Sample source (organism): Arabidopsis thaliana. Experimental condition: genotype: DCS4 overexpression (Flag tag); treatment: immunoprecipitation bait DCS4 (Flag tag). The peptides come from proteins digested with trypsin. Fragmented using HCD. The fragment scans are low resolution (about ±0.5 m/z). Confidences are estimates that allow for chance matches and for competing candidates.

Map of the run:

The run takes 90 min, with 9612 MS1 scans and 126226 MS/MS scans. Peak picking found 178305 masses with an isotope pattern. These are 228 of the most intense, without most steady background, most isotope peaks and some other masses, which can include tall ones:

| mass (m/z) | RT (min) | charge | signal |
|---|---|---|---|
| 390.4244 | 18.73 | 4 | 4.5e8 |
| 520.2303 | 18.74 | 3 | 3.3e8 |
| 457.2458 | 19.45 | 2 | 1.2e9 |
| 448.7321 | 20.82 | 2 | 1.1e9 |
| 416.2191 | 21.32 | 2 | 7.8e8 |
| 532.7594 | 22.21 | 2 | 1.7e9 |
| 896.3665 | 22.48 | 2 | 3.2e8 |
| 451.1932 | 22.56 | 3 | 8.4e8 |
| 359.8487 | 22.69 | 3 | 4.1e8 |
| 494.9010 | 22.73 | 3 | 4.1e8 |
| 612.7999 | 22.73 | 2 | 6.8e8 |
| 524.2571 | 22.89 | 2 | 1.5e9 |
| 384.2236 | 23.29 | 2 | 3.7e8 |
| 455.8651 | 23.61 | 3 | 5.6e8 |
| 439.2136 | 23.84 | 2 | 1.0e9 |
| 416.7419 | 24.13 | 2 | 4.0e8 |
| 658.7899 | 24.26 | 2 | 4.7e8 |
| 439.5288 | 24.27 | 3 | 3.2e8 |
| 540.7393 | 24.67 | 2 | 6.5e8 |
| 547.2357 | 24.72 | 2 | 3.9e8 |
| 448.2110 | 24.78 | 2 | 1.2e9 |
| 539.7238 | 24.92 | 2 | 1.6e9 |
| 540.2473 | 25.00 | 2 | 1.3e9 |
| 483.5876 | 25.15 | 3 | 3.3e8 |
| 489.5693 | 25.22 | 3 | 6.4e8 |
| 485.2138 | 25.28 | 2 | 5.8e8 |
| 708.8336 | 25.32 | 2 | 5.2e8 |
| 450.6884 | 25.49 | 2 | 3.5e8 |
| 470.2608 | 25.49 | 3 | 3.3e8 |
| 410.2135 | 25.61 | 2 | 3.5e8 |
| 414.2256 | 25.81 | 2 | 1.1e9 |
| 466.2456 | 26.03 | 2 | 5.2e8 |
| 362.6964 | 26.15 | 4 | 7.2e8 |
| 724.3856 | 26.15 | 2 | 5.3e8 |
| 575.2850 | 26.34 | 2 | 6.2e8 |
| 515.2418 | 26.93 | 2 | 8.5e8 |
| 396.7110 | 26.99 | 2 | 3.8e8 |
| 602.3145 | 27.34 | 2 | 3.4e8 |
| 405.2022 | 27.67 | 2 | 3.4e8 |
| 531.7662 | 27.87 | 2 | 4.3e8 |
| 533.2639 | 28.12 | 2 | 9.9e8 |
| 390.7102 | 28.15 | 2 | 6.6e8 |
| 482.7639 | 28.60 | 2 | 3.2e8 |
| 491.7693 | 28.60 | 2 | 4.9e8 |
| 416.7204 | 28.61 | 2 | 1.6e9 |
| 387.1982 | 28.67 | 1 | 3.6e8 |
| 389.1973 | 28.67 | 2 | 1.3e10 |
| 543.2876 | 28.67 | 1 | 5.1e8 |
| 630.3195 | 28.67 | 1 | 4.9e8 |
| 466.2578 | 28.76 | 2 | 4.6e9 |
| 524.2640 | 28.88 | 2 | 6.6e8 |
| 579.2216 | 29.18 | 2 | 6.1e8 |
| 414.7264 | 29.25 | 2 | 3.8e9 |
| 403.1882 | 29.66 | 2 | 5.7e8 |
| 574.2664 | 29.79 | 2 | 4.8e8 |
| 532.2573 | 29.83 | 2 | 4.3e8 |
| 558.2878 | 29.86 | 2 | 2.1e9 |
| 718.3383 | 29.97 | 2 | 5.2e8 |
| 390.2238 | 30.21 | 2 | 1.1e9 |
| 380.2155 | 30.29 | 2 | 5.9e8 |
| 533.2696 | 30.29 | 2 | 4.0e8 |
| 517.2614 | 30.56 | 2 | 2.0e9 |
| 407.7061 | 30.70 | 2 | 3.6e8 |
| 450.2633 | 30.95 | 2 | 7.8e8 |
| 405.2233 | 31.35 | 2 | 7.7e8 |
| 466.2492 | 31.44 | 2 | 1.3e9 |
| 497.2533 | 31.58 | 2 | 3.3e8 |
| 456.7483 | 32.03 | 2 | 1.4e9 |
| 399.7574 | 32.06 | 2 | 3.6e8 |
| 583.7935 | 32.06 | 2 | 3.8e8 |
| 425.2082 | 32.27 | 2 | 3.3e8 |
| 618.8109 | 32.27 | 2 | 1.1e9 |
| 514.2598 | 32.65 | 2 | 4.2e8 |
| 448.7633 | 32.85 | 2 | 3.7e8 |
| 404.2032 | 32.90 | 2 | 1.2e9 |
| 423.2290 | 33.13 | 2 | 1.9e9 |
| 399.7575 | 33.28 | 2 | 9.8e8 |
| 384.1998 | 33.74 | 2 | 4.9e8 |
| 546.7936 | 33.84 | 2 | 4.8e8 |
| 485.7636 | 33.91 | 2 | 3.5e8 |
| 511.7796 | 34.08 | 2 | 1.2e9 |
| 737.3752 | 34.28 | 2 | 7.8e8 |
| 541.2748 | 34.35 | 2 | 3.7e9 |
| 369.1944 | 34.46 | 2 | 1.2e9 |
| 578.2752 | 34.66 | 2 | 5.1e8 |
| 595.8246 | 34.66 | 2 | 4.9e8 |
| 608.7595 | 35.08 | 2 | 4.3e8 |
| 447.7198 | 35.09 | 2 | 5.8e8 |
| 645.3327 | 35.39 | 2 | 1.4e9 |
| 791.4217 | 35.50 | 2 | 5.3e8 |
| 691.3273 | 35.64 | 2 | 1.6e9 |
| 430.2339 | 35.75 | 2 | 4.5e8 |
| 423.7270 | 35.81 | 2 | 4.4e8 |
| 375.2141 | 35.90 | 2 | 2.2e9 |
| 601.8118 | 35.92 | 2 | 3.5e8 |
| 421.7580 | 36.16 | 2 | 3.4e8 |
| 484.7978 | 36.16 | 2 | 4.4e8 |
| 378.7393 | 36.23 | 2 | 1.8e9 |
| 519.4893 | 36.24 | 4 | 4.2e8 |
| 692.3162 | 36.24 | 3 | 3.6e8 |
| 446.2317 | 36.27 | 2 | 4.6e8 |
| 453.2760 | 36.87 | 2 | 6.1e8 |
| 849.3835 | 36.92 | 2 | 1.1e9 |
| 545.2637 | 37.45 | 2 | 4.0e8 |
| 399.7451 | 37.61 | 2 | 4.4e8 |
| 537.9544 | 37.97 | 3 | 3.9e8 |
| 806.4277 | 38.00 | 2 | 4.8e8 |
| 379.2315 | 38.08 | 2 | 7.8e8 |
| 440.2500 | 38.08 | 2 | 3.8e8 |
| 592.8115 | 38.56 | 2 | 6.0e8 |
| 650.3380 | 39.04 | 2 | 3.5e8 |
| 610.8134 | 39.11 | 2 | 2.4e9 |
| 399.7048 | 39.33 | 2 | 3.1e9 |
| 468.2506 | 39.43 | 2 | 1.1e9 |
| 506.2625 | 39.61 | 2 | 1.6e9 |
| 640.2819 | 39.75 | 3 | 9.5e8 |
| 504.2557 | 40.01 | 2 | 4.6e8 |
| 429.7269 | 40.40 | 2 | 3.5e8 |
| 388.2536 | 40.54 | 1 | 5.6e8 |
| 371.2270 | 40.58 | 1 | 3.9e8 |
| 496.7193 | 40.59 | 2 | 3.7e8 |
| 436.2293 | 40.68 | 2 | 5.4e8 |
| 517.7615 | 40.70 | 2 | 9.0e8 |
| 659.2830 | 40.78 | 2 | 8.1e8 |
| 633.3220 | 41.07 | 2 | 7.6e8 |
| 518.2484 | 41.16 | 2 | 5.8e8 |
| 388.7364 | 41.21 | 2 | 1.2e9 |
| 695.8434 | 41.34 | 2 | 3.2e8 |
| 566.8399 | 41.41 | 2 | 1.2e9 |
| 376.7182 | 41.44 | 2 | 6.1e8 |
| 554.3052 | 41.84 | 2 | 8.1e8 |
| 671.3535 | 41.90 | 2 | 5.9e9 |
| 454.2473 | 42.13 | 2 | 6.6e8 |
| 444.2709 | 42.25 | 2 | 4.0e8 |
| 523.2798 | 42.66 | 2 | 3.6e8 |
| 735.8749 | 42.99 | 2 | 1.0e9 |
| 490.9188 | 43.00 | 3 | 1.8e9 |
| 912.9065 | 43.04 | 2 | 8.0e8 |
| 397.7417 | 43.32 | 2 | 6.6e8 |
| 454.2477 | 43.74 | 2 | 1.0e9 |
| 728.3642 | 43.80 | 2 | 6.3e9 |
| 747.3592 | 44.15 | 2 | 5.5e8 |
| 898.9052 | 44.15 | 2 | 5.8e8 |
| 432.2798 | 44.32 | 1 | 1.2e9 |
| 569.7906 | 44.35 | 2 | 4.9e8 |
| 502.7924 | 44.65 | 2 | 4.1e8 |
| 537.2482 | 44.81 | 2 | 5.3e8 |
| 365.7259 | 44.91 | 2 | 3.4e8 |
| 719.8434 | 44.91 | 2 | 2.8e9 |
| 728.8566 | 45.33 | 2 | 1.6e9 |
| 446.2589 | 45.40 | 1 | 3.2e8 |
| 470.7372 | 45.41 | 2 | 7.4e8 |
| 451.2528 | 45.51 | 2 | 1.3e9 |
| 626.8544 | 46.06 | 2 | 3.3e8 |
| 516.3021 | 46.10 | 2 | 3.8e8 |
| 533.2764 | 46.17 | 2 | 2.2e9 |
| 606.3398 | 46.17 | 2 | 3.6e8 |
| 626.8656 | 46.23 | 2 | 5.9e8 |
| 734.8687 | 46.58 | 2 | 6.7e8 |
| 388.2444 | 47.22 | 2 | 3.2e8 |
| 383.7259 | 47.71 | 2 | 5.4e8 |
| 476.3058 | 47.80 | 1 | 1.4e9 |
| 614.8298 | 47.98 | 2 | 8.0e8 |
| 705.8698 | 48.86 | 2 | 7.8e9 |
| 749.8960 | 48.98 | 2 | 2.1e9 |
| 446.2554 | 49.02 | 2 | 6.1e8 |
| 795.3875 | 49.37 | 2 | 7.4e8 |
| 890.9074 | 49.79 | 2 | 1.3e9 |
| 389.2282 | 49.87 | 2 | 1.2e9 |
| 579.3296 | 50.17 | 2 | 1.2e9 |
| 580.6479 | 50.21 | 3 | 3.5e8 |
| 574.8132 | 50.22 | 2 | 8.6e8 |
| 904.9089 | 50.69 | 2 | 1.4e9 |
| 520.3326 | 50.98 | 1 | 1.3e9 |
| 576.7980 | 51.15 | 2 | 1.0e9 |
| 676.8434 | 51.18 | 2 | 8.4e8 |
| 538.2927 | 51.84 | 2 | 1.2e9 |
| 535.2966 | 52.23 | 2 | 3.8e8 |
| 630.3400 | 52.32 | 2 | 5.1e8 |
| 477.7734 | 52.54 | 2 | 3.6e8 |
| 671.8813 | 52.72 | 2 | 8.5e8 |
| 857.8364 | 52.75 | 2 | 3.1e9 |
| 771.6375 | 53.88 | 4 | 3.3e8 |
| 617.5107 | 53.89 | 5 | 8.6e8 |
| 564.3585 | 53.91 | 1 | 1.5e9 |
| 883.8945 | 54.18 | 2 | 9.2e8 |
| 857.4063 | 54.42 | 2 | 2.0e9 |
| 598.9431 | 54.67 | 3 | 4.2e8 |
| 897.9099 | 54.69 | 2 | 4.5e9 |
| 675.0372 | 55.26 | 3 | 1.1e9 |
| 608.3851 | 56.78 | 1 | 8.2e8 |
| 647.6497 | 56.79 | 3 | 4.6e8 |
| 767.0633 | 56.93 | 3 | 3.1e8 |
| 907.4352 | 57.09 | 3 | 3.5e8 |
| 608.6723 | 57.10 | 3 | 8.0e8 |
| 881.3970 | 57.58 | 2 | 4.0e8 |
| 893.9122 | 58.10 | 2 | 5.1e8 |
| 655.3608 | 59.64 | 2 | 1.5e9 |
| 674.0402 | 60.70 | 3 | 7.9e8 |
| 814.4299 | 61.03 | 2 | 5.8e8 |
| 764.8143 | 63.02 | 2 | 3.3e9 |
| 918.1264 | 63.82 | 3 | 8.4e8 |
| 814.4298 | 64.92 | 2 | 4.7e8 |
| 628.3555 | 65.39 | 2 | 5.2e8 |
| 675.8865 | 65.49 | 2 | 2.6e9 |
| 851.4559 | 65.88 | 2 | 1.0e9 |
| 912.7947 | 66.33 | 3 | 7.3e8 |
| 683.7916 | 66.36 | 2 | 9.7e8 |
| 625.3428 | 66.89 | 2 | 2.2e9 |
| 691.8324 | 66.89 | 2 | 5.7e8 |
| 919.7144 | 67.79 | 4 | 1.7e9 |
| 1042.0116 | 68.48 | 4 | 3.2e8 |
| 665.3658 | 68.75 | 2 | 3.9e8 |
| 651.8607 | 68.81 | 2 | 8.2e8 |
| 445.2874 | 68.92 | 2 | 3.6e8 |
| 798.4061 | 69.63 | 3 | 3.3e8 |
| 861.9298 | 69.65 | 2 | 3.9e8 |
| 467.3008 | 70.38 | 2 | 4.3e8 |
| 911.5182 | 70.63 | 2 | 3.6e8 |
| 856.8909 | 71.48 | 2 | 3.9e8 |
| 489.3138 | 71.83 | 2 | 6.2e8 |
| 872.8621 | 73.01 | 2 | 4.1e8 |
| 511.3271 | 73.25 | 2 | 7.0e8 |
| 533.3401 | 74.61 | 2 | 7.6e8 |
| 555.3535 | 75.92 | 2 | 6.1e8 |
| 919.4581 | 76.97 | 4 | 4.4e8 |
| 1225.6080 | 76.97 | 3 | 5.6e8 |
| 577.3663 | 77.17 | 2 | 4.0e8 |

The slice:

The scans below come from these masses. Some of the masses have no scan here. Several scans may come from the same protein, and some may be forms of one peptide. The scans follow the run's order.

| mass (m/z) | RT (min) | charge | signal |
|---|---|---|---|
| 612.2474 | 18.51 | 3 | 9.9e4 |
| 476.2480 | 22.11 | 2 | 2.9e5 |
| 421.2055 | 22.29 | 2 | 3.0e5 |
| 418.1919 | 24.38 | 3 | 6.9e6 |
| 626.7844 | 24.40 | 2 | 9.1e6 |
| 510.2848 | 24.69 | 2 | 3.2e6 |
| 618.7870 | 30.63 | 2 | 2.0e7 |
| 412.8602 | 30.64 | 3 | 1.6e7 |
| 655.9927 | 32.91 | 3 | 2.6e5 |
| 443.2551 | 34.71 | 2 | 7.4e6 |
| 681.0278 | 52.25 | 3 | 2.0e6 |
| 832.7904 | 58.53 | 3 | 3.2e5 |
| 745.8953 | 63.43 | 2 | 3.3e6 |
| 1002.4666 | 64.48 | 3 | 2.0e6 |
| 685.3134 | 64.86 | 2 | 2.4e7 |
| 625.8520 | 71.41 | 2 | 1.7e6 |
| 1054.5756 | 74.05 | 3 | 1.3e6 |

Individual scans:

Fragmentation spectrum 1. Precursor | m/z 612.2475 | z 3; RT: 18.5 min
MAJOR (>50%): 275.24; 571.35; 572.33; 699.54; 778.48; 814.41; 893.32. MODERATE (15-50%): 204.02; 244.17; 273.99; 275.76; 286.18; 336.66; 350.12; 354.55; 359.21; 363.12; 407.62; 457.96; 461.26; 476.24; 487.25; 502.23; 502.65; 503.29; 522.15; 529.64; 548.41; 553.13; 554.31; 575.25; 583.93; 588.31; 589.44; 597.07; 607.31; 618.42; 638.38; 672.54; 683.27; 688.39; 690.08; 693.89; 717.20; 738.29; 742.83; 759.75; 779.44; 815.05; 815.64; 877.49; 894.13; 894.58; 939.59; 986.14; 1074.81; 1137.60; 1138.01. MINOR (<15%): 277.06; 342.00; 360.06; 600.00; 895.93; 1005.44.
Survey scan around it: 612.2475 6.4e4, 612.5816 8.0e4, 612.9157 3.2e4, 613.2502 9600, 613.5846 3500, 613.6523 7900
Labelled peaks:
y2 +GK: 204.02
y3 +A: 275.24
y5 +GE: 461.26
y6 +S: 548.41
y8 +DD: 778.48
y9 +D: 893.32
b2 +SR: 244.17
b3 +D: 359.21
b5 +PD: 571.35
b5^2+: 286.18
b6 +Q: 699.54
b6^2+: 350.12
b7 +D: 814.41
b7^2+: 407.62
b9^2+ +QD: 529.64
b5-NH3: 554.31
y8 isotope: 779.44
y9 isotope: 894.13
Match: SRDPDQDQDDDSGEAGK
Certainty: 0.99
From: Sister-chromatid cohesion protein 3 (SCC3, O82265)

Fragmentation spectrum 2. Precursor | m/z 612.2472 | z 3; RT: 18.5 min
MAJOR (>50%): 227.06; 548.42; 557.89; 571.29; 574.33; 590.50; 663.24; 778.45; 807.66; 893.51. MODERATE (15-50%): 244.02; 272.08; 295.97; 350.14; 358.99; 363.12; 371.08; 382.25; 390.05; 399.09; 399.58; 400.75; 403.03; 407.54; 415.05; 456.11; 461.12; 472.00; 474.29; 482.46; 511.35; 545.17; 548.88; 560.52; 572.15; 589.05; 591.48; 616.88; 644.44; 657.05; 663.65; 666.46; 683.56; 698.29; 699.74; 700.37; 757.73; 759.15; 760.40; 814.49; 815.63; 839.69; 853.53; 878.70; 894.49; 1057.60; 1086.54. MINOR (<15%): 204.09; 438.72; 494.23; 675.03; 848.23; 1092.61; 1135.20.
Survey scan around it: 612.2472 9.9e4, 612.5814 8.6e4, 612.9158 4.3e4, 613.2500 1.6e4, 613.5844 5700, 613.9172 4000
Same precursor as scan 1 and at about the same time. Recurring here: scan 1's b5, b7, y2, y6, y8 and y9.
Labelled peaks:
y2 +GK: 204.09
y6: 548.42
y7 +D: 663.24
y8 +D: 778.45
y8^2+: 390.05
y9 +D: 893.51
y10^2+ +Q: 511.35
b5: 571.29
b7 +QD: 814.49
b8^2+ +Q: 472.00
b9 +D: 1057.60
b11^2+ +DD: 644.44
b15-H2O^2+: 807.66
b5 isotope: 572.15
b7 isotope: 815.63
y9 isotope: 894.49
Match: SRDPDQDQDDDSGEAGK
Certainty: 0.99
From: Sister-chromatid cohesion protein 3 (SCC3, O82265)

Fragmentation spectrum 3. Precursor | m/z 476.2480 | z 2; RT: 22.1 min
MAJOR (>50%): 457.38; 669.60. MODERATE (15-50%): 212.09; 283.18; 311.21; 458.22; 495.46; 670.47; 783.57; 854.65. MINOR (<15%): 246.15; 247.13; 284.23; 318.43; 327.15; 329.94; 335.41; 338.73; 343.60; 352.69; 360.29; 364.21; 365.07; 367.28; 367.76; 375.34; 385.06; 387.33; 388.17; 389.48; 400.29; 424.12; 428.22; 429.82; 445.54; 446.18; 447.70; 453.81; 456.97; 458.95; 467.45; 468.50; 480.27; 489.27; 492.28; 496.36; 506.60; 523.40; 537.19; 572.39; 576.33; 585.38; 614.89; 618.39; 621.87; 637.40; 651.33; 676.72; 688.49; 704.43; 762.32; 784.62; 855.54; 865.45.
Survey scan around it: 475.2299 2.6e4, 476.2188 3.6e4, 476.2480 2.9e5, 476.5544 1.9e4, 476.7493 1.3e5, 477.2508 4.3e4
Labelled peaks:
y3 +NVK: 360.29
y4 +P: 457.38
y5 +D: 572.39
y6 +P: 669.60
y6^2+: 335.41
y7 +N: 783.57
y8 +A: 854.65
b3 +PAN: 283.18
b5 +PD: 495.46
b7-H2O: 688.49
parent-H2O^2+: 467.45
y4 isotope: 458.22
b5 isotope: 496.36
y6 isotope: 670.47
y7 isotope: 784.62
y8 isotope: 855.54
Match: PANPDPNVK
Certainty: 0.99
From: Acetyl-coenzyme A carboxylase carboxyl transferase subunit alpha, chloroplastic (CAC3, Q9LD43)

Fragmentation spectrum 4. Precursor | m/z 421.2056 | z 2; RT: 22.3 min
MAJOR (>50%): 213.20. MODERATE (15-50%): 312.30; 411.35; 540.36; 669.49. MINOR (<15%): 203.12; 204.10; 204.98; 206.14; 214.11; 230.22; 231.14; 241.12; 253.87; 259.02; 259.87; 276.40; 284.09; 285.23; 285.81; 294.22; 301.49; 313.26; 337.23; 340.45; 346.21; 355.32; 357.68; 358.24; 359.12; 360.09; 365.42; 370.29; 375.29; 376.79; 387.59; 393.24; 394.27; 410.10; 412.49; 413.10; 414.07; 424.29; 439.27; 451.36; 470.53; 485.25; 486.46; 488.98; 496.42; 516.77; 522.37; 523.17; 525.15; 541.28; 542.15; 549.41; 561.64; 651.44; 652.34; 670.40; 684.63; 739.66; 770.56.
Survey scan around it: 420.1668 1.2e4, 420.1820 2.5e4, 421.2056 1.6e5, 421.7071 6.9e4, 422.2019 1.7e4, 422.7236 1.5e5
Labelled peaks:
y2 +GH: 213.20
y3 +V: 312.30
y4 +V: 411.35
y5 +E: 540.36
y6 +E: 669.49
y7 +T: 770.56
y3-H2O: 294.22
y5-H2O: 522.37
y6-H2O: 651.44
y5-H2O isotope: 523.17
y5 isotope: 541.28
y6 isotope: 670.40
Match: ATEEVVGH
Certainty: 0.99
From: Acetylornithine deacetylase (At4g17830, Q9C5C4)

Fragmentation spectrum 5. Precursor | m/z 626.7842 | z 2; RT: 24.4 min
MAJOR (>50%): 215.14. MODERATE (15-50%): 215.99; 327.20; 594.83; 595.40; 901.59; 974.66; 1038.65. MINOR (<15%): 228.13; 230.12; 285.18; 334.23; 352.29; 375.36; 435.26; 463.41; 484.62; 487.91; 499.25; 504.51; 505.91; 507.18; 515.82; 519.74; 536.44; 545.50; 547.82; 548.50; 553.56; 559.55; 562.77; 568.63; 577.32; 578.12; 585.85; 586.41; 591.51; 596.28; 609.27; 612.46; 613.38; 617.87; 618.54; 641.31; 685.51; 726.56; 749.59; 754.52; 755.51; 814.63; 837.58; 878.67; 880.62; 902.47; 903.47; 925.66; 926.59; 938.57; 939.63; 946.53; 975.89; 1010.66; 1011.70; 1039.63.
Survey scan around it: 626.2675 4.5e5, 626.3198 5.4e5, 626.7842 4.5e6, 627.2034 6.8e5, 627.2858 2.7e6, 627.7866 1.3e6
Labelled peaks:
y2 +PV: 215.14
y3 +H: 352.29
y5 +LM[+15.9949]: 612.46
y6 +H: 749.59
y7 +E: 878.67
y10^2+ +SSE: 591.51
b4: 375.36
b6 +EH: 641.31
b7 +L: 754.52
b8 +M[+15.9949]: 901.59
b9 +H: 1038.65
b3-H2O: 228.13
parent-H2O^2+: 617.87
b7 isotope: 755.51
b8 isotope: 902.47
b9 isotope: 1039.63
Match: ASSEEHLM[+15.9949]HPV
Certainty: 0.99
From: Acetyl-coenzyme A carboxylase carboxyl transferase subunit alpha, chloroplastic (CAC3, Q9LD43)

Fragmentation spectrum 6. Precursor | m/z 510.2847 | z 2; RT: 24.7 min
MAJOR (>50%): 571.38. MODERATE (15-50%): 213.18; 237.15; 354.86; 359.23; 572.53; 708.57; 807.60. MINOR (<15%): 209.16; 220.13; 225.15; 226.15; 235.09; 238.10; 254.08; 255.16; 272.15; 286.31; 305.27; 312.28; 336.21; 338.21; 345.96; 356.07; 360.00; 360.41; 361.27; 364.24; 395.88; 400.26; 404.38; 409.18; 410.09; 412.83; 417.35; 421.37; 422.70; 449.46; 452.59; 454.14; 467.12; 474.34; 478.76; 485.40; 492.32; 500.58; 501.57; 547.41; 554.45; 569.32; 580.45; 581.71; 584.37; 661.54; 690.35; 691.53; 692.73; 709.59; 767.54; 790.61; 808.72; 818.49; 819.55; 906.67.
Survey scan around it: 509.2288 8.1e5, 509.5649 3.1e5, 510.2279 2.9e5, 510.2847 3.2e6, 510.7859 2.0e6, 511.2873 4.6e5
Labelled peaks:
y2 +PR: 272.15
y3 +S: 359.23
y4 +D: 474.34
y5 +P: 571.38
y6 +H: 708.57
y6^2+: 354.86
y7 +V: 807.60
y7^2+: 404.38
y8 +V: 906.67
y8^2+: 454.14
b2 +IV: 213.18
b3 +V: 312.28
b4 +H: 449.46
b6 +PD: 661.54
y5-NH3: 554.45
a4: 421.37
y5 isotope: 572.53
y6 isotope: 709.59
y7 isotope: 808.72
Match: IVVHPDSPR
Certainty: 0.99
From: ATP-dependent 6-phosphofructokinase 1 (PFK1, Q9M0F9)

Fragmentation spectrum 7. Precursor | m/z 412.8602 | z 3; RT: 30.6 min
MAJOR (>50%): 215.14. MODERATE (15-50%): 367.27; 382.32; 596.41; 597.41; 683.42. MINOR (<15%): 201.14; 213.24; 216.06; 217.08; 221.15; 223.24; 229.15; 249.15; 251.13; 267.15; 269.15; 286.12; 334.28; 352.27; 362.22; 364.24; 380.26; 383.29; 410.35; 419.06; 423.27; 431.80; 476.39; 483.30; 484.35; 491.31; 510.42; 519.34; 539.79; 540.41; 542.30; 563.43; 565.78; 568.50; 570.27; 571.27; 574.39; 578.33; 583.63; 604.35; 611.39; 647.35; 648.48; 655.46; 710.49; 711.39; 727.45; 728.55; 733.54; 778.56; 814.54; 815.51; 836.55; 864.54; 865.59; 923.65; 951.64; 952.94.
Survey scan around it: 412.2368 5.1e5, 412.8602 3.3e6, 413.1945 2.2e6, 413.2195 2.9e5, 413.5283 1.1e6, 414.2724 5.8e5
Compared with scan 5, this peptide measures about 16.00 Da lighter. The peaks in common include scan 5's y2 and y3. Moved by the same mass: that scan's y5 to 596.41, y6 to 733.54.
Labelled peaks:
y2 +PV: 215.14
y3 +H: 352.27
y4 +M: 483.30
y5 +L: 596.41
y6 +H: 733.54
y6^2+: 367.27
y7^2+ +E: 431.80
y9^2+ +SE: 539.79
y3-H2O: 334.28
y4 isotope: 484.35
Match: ASSEEHLMHPV
Certainty: 0.99
From: Acetyl-coenzyme A carboxylase carboxyl transferase subunit alpha, chloroplastic (CAC3, Q9LD43)

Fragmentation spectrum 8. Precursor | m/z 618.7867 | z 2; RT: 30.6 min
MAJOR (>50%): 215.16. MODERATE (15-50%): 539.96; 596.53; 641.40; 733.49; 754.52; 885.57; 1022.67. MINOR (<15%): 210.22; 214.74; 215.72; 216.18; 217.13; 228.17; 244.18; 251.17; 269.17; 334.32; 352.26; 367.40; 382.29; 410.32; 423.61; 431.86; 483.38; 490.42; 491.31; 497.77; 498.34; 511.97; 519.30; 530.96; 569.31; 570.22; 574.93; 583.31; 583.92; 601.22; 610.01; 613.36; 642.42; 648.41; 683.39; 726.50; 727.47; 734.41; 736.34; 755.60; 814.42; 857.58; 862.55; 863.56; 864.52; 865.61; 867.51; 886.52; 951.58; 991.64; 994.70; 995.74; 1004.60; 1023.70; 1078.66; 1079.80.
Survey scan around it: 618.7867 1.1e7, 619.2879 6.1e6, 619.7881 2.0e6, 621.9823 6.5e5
The same neutral mass as scan 7, at another charge and at about the same time. Shared peaks include that scan's y2, y3, y4, y5, y6, y6^2+, y7^2+ and y9^2+.
Labelled peaks:
y2 +PV: 215.16
y3 +H: 352.26
y4 +M: 483.38
y5 +L: 596.53
y6 +H: 733.49
y6^2+: 367.40
y7 +E: 862.55
y7^2+: 431.86
y8 +E: 991.64
y9 +S: 1078.66
y9^2+: 539.96
y10^2+ +S: 583.31
b6: 641.40
b7 +L: 754.52
b8 +M: 885.57
b9 +H: 1022.67
b9^2+: 511.97
y3-H2O: 334.32
b3-H2O: 228.17
b7-H2O: 736.34
b8-H2O: 867.51
b9-H2O: 1004.60
a6: 613.36
a7: 726.50
parent-H2O^2+: 610.01
b6 isotope: 642.42
y6 isotope: 734.41
b7 isotope: 755.60
y7 isotope: 863.56
b8 isotope: 886.52
b9 isotope: 1023.70
y9 isotope: 1079.80
Match: ASSEEHLMHPV
Certainty: 0.99
From: Acetyl-coenzyme A carboxylase carboxyl transferase subunit alpha, chloroplastic (CAC3, Q9LD43)

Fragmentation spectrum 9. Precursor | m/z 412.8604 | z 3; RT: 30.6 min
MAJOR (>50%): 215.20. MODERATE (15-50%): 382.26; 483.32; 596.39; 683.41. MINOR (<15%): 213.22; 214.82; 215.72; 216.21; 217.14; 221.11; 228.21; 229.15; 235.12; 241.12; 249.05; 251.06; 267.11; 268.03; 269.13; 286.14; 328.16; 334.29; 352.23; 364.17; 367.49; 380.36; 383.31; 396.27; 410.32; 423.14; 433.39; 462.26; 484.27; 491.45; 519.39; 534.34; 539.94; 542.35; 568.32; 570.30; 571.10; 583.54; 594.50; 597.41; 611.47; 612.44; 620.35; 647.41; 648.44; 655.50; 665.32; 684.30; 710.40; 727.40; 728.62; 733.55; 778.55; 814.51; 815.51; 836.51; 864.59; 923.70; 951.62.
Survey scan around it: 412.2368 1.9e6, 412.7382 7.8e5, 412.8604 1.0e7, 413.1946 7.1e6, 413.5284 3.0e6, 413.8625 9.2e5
Same neutral mass as scan 8, at another charge and at about the same time. Shared peaks include scan 8's y2, y3, y4, y5, y6, y6^2+, y9^2+ and y10^2+.
Labelled peaks:
y2 +PV: 215.20
y3 +H: 352.23
y4 +M: 483.32
y5 +L: 596.39
y6 +H: 733.55
y6^2+: 367.49
y9^2+ +SEE: 539.94
y10^2+ +S: 583.54
y3-H2O: 334.29
y4 isotope: 484.27
y5 isotope: 597.41
Match: ASSEEHLMHPV
Certainty: 0.99
From: Acetyl-coenzyme A carboxylase carboxyl transferase subunit alpha, chloroplastic (CAC3, Q9LD43)

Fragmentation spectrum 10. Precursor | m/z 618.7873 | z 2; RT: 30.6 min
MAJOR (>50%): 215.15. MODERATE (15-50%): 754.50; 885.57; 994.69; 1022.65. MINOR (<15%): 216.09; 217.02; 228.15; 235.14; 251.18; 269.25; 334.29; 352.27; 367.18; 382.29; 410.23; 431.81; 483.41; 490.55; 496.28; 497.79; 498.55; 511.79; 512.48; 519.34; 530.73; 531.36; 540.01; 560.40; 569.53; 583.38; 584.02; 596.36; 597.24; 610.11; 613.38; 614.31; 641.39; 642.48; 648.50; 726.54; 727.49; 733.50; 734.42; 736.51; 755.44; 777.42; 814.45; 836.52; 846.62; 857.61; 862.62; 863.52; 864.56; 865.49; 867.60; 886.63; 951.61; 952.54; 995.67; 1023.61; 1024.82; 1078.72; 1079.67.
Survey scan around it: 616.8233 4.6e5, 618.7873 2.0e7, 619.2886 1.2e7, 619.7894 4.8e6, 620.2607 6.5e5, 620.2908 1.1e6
The same neutral mass as scan 9, at another charge and at about the same time. Shared peaks include that scan's y2, y3, y4, y5, y6, y9^2+ and y10^2+.
Labelled peaks:
y2 +PV: 215.15
y3 +H: 352.27
y4 +M: 483.41
y5 +L: 596.36
y6 +H: 733.50
y7 +E: 862.62
y7^2+: 431.81
y9 +SE: 1078.72
y9^2+: 540.01
y10^2+ +S: 583.38
b6: 641.39
b7 +L: 754.50
b8 +M: 885.57
b9 +H: 1022.65
y3-H2O: 334.29
b3-H2O: 228.15
b7-H2O: 736.51
a6: 613.38
a7: 726.54
y5 isotope: 597.24
b6 isotope: 642.48
y6 isotope: 734.42
b7 isotope: 755.44
y7 isotope: 863.52
b8 isotope: 886.63
b9 isotope: 1023.61
y9 isotope: 1079.67
Match: ASSEEHLMHPV
Certainty: 0.99
From: Acetyl-coenzyme A carboxylase carboxyl transferase subunit alpha, chloroplastic (CAC3, Q9LD43)

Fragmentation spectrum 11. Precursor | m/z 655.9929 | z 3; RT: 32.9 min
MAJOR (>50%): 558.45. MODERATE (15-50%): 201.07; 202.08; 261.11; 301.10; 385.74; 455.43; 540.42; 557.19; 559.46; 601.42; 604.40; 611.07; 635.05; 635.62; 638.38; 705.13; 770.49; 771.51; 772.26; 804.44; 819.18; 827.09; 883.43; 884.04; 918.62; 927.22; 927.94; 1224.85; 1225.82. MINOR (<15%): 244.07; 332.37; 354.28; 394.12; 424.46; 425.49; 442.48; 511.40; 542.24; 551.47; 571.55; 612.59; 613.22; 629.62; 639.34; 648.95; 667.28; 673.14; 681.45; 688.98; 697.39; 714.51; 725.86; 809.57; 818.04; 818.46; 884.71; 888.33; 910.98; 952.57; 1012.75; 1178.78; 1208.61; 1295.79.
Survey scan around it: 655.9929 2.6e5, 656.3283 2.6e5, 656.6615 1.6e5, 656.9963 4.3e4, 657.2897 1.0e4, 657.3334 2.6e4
Labelled peaks:
y2 +NK: 261.11
y5 +PEA: 558.45
y7 +PD: 770.49
y7^2+: 385.74
y11^2+: 613.22
y12^2+ +H: 681.45
y14^2+ +QY: 827.09
y15^2+ +I: 883.43
y16^2+ +S: 927.22
b2 +LS: 201.07
b9^2+: 542.24
b12^2+ +NPD: 705.13
y2-NH3: 244.07
b11-H2O^2+: 638.38
y3 or y9-H2O^3+: 332.37
b4 or y8^2+: 442.48
b14^2+ or y14-H2O^2+: 818.04
y5 isotope: 559.46
Match: LSIQYHPDKNPDPEANK
Certainty: 0.99
From: DnaJ protein ERDJ2A (ERDJ2A, Q0WT48) (or a close relative)

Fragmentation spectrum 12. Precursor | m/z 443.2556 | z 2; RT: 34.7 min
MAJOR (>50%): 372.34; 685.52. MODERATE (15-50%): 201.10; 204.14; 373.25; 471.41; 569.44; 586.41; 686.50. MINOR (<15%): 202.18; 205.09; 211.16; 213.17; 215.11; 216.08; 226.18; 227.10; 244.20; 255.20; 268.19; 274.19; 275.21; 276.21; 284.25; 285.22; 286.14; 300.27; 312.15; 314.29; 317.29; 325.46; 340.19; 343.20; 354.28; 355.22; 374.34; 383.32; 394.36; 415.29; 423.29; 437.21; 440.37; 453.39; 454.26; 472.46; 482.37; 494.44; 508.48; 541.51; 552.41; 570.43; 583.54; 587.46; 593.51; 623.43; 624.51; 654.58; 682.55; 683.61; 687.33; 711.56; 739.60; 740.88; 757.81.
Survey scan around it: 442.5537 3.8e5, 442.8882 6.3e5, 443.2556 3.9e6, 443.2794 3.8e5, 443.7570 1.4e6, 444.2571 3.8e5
Labelled peaks:
y2 +GK: 204.14
y3 +A: 275.21
y4 +P: 372.34
y5 +V: 471.41
y6 +D: 586.41
y7 +V: 685.52
b2 +SI: 201.10
b3 +V: 300.27
b4 +D: 415.29
b7 +VPA: 682.55
y4-H2O: 354.28
y6-NH3: 569.44
b6-H2O: 593.51
y4 isotope: 373.25
y5 isotope: 472.46
y6-NH3 isotope: 570.43
y6 isotope: 587.46
y7 isotope: 686.50
Match: SIVDVPAGK
Certainty: 0.99
From: ATP synthase subunit alpha, mitochondrial (ATPA, P92549)

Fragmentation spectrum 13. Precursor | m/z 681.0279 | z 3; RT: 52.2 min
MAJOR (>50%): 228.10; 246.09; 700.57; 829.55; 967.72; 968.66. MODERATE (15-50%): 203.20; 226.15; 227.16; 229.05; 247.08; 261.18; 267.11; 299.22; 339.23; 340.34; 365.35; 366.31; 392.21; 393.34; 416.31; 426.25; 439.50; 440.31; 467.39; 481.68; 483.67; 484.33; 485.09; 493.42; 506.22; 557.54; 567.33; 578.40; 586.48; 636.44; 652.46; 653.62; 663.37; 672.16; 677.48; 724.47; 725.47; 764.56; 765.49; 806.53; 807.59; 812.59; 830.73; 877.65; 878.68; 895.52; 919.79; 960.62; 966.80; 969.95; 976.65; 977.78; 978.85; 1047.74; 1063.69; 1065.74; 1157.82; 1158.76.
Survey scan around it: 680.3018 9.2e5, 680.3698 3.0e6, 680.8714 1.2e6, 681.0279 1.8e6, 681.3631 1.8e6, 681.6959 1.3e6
Labelled peaks:
y4: 416.31
y6 +GI: 586.48
y7 +N: 700.57
y8 +E: 829.55
y9 +F: 976.65
y10 +S: 1063.69
b3 +AIN: 299.22
b6 +AAH: 578.40
b7 +V: 677.48
b7^2+: 339.23
b8 +E: 806.53
b9 +A: 877.65
b9^2+: 439.50
b11 +TS: 1065.74
b10-H2O: 960.62
b8 isotope: 807.59
y8 isotope: 830.73
Match: AINAAHVEATSFENGIGLVK
Certainty: 0.99
From: ATP-dependent 6-phosphofructokinase 1 (PFK1, Q9M0F9)

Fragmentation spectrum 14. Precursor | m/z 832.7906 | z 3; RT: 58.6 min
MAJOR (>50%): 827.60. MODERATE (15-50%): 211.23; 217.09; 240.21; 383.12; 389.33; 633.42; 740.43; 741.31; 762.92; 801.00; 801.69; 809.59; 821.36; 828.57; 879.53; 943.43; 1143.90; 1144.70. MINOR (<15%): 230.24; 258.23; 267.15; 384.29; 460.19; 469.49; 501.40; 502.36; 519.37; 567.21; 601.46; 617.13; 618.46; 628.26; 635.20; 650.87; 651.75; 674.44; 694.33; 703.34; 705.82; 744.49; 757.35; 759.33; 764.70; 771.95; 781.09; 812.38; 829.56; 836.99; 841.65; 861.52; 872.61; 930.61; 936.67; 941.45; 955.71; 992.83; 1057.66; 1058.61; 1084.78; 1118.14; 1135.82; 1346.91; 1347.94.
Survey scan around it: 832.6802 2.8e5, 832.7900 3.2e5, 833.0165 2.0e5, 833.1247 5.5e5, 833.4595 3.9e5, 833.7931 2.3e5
Labelled peaks:
y3 +LEK: 389.33
y7: 827.60
y8 +K: 955.71
y9 +E: 1084.78
y11 +DF: 1346.91
y13^2+ +TL: 781.09
y16^2+ +KPV: 943.43
y18^2+ +TQ: 1057.66
y20^2+ +GD: 1143.90
b2 +PL: 211.23
b7: 740.43
b9 +PV: 936.67
b10^2+ +T: 519.37
b12^2+ +LD: 633.42
y2-H2O: 258.23
a3: 240.21
y7 isotope: 828.57
Match: PLGDTQKPVTLDFEKPLVELEK
Certainty: 0.99
From: Acetyl-coenzyme A carboxylase carboxyl transferase subunit alpha, chloroplastic (CAC3, Q9LD43)

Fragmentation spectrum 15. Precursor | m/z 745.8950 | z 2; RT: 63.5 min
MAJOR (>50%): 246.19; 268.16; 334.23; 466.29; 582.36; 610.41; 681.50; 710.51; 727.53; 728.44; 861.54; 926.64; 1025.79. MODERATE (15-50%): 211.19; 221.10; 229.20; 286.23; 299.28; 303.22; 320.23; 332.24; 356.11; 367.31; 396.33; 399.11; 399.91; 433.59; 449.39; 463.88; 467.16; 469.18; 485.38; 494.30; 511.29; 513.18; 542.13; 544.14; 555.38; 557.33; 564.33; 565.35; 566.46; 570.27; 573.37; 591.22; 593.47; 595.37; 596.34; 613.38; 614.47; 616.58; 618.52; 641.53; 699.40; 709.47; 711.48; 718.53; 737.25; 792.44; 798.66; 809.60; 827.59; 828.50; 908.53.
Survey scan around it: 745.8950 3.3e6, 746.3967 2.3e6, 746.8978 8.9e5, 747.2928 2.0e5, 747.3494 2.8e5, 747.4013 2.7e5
Labelled peaks:
y2 +LN: 246.19
y3 +G: 303.22
y4 +Y: 466.29
y5 +V: 565.35
b3 +VVS: 286.23
b6 +VGD: 557.33
b7 +G: 614.47
b8 +I: 727.53
b9 +A: 798.66
b10 +Q: 926.64
b11 +V: 1025.79
b4-H2O: 367.31
parent-H2O^2+: 737.25
y4 isotope: 467.16
Match: VVSVGDGIAQVYGLN
Certainty: 0.99
From: ATP synthase subunit alpha, mitochondrial (ATPA, P92549)

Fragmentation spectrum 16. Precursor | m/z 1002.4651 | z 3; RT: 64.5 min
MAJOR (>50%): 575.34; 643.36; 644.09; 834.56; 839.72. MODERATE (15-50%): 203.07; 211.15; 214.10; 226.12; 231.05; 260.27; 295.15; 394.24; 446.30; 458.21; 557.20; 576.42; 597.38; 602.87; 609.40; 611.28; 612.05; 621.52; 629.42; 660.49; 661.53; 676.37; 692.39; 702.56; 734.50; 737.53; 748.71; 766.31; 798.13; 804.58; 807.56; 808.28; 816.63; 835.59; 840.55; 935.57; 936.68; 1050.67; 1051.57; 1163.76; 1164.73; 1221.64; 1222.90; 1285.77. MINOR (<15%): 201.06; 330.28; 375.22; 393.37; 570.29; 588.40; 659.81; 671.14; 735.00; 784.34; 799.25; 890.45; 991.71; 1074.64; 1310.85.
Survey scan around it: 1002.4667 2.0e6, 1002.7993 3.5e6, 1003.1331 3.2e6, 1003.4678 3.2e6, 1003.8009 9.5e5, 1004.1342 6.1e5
Labelled peaks:
y2 +LK: 260.27
y3 +D: 375.22
y4 +A: 446.30
y5 +Y: 609.40
y7 +GA: 737.53
y8 +P: 834.56
y9 +T: 935.57
y10 +D: 1050.67
y12 +FI: 1310.85
b2 +M[+15.9949]M[+15.9949]: 295.15
b3 +Y: 458.21
b5 +YA: 692.39
b10^2+: 643.36
b12^2+ +PI: 748.71
b13^2+ +V: 798.13
b14-H2O^2+: 839.72
y11 or b20^2+: 1163.76
y8 isotope: 835.59
y9 isotope: 936.68
y10 isotope: 1051.57
Match: M[+15.9949]M[+15.9949]YYADHHGFPIVTFIDTPGAYADLK
Certainty: 0.99
From: Acetyl-coenzyme A carboxylase carboxyl transferase subunit alpha, chloroplastic (CAC3, Q9LD43)

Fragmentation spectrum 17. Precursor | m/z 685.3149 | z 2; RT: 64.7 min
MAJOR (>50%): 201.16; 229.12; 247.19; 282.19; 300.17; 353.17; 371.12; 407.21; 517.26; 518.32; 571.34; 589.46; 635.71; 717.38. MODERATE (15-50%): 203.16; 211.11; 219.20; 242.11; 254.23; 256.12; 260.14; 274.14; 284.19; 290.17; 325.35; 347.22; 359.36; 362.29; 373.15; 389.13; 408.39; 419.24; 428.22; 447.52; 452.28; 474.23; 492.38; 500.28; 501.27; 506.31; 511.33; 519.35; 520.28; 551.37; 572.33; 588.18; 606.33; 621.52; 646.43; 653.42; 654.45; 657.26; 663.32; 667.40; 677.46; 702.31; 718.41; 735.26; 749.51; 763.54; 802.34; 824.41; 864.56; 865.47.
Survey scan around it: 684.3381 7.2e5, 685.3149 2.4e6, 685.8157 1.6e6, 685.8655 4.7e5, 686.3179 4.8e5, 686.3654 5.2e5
Labelled peaks:
y2 +LD: 247.19
y3 +D: 362.29
y5 +GS: 506.31
y6 +F: 653.42
b2 +EV: 229.12
b3 +A: 300.17
b4 +A: 371.12
b6 +FA: 589.46
b7 +Q: 717.38
b8 +F: 864.56
b2-H2O: 211.11
b3-H2O: 282.19
b5-H2O: 500.28
a2: 201.16
b7 isotope: 718.41
b8 isotope: 865.47
Match: EVAAFAQFGSDLD
Certainty: 0.99
From: ATP synthase subunit alpha, mitochondrial (ATPA, P92549)

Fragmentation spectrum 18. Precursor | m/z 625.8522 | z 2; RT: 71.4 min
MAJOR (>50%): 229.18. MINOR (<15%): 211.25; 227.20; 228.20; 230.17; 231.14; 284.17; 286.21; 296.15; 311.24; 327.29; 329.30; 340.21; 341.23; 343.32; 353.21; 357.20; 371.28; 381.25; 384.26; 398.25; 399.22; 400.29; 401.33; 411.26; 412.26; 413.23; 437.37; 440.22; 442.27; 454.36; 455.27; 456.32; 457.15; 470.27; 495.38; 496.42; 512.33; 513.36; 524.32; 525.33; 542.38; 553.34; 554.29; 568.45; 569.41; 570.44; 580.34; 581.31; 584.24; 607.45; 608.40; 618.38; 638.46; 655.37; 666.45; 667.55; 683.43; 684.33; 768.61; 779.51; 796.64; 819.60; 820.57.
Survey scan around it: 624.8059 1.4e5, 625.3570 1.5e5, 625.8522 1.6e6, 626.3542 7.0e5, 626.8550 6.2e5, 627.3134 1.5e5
Labelled peaks:
y2 +PL: 229.18
y4 +PE: 455.27
y5 +I: 568.45
b2 +LN: 228.20
b3 +V: 327.29
b4 +A: 398.25
b5 +D: 513.36
b6 +G: 570.44
b7 +I: 683.43
y3-H2O: 340.21
b4-NH3: 381.25
b5-H2O: 495.38
b5-NH3: 496.42
b6-NH3: 553.34
b7-NH3: 666.45
b8-NH3: 779.51
y4 isotope: 456.32
b6-NH3 isotope: 554.29
y5 isotope: 569.41
b7-NH3 isotope: 667.55
b7 isotope: 684.33
Match: LNVADGIIPEPL
Certainty: 0.99
From: Acetyl-coenzyme A carboxylase carboxyl transferase subunit alpha, chloroplastic (CAC3, Q9LD43)

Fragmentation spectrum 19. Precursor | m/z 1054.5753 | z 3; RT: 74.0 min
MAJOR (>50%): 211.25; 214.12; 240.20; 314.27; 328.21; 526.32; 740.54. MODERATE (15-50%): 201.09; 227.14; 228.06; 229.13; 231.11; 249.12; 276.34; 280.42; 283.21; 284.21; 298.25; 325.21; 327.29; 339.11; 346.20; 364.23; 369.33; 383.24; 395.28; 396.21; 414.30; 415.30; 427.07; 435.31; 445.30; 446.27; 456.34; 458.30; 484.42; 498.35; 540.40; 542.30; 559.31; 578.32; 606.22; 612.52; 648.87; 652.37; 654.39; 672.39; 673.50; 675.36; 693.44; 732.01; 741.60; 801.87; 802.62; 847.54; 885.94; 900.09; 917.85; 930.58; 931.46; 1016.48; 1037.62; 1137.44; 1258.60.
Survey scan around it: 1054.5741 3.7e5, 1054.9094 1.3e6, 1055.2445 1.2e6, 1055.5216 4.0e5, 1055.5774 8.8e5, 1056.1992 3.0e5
Labelled peaks:
y2 +LV: 231.11
y3 +P: 328.21
y4 +K: 456.34
y7 +DFE: 847.54
y12^2+: 693.44
b3 +GGV: 214.12
b4 +L: 327.29
b5 +S: 414.30
b10: 1037.62
Match: GGVLSYLAEFKPLGDTQKPVTLDFEKPLV
Certainty: 0.90
From: Acetyl-coenzyme A carboxylase carboxyl transferase subunit alpha, chloroplastic (CAC3, Q9LD43)

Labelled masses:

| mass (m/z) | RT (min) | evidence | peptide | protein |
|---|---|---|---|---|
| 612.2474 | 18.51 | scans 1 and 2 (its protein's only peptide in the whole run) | SRDPDQDQDDDSGEAGK | SCC3 (rests on one peptide) |
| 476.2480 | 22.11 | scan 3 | PANPDPNVK | CAC3 |
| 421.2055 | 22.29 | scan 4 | ATEEVVGH | At4g17830 |
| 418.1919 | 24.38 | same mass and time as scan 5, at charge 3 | ASSEEHLM[+15.9949]HPV | CAC3 |
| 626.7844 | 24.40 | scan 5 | ASSEEHLM[+15.9949]HPV | CAC3 |
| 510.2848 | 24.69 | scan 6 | IVVHPDSPR | PFK1 |
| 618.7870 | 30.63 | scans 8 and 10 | ASSEEHLMHPV | CAC3 |
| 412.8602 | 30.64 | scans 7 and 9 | ASSEEHLMHPV | CAC3 |
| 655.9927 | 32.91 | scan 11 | LSIQYHPDKNPDPEANK | ERDJ2A (or a close relative) |
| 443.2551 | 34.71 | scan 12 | SIVDVPAGK | ATPA |
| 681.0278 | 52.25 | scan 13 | AINAAHVEATSFENGIGLVK | PFK1 |
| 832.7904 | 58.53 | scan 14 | PLGDTQKPVTLDFEKPLVELEK | CAC3 |
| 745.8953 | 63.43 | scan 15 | VVSVGDGIAQVYGLN | ATPA |
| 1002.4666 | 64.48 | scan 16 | M[+15.9949]M[+15.9949]YYADHHGFPIVTFIDTPGAYADLK | CAC3 |
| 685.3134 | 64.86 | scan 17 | EVAAFAQFGSDLD | ATPA |
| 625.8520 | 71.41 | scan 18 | LNVADGIIPEPL | CAC3 |
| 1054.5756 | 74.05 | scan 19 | GGVLSYLAEFKPLGDTQKPVTLDFEKPLV | CAC3 |

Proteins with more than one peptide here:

- Scans 3, 5, 7, 8, 9, 10, 14, 16, 18 and 19: 6 peptides of Acetyl-coenzyme A carboxylase carboxyl transferase subunit alpha, chloroplastic (CAC3, Q9LD43). These scans cover residues 68-109, 235-260, 350-361 and 501-511 of its 769 residues.
- Scans 6 and 13: 2 peptides of ATP-dependent 6-phosphofructokinase 1 (PFK1, Q9M0F9). These scans cover residues 65-73 and 243-262 of its 473 residues.
- Scans 12, 15 and 17: 3 peptides of ATP synthase subunit alpha, mitochondrial (ATPA, P92549). These scans cover residues 33-47, 95-103 and 402-414 of its 507 residues.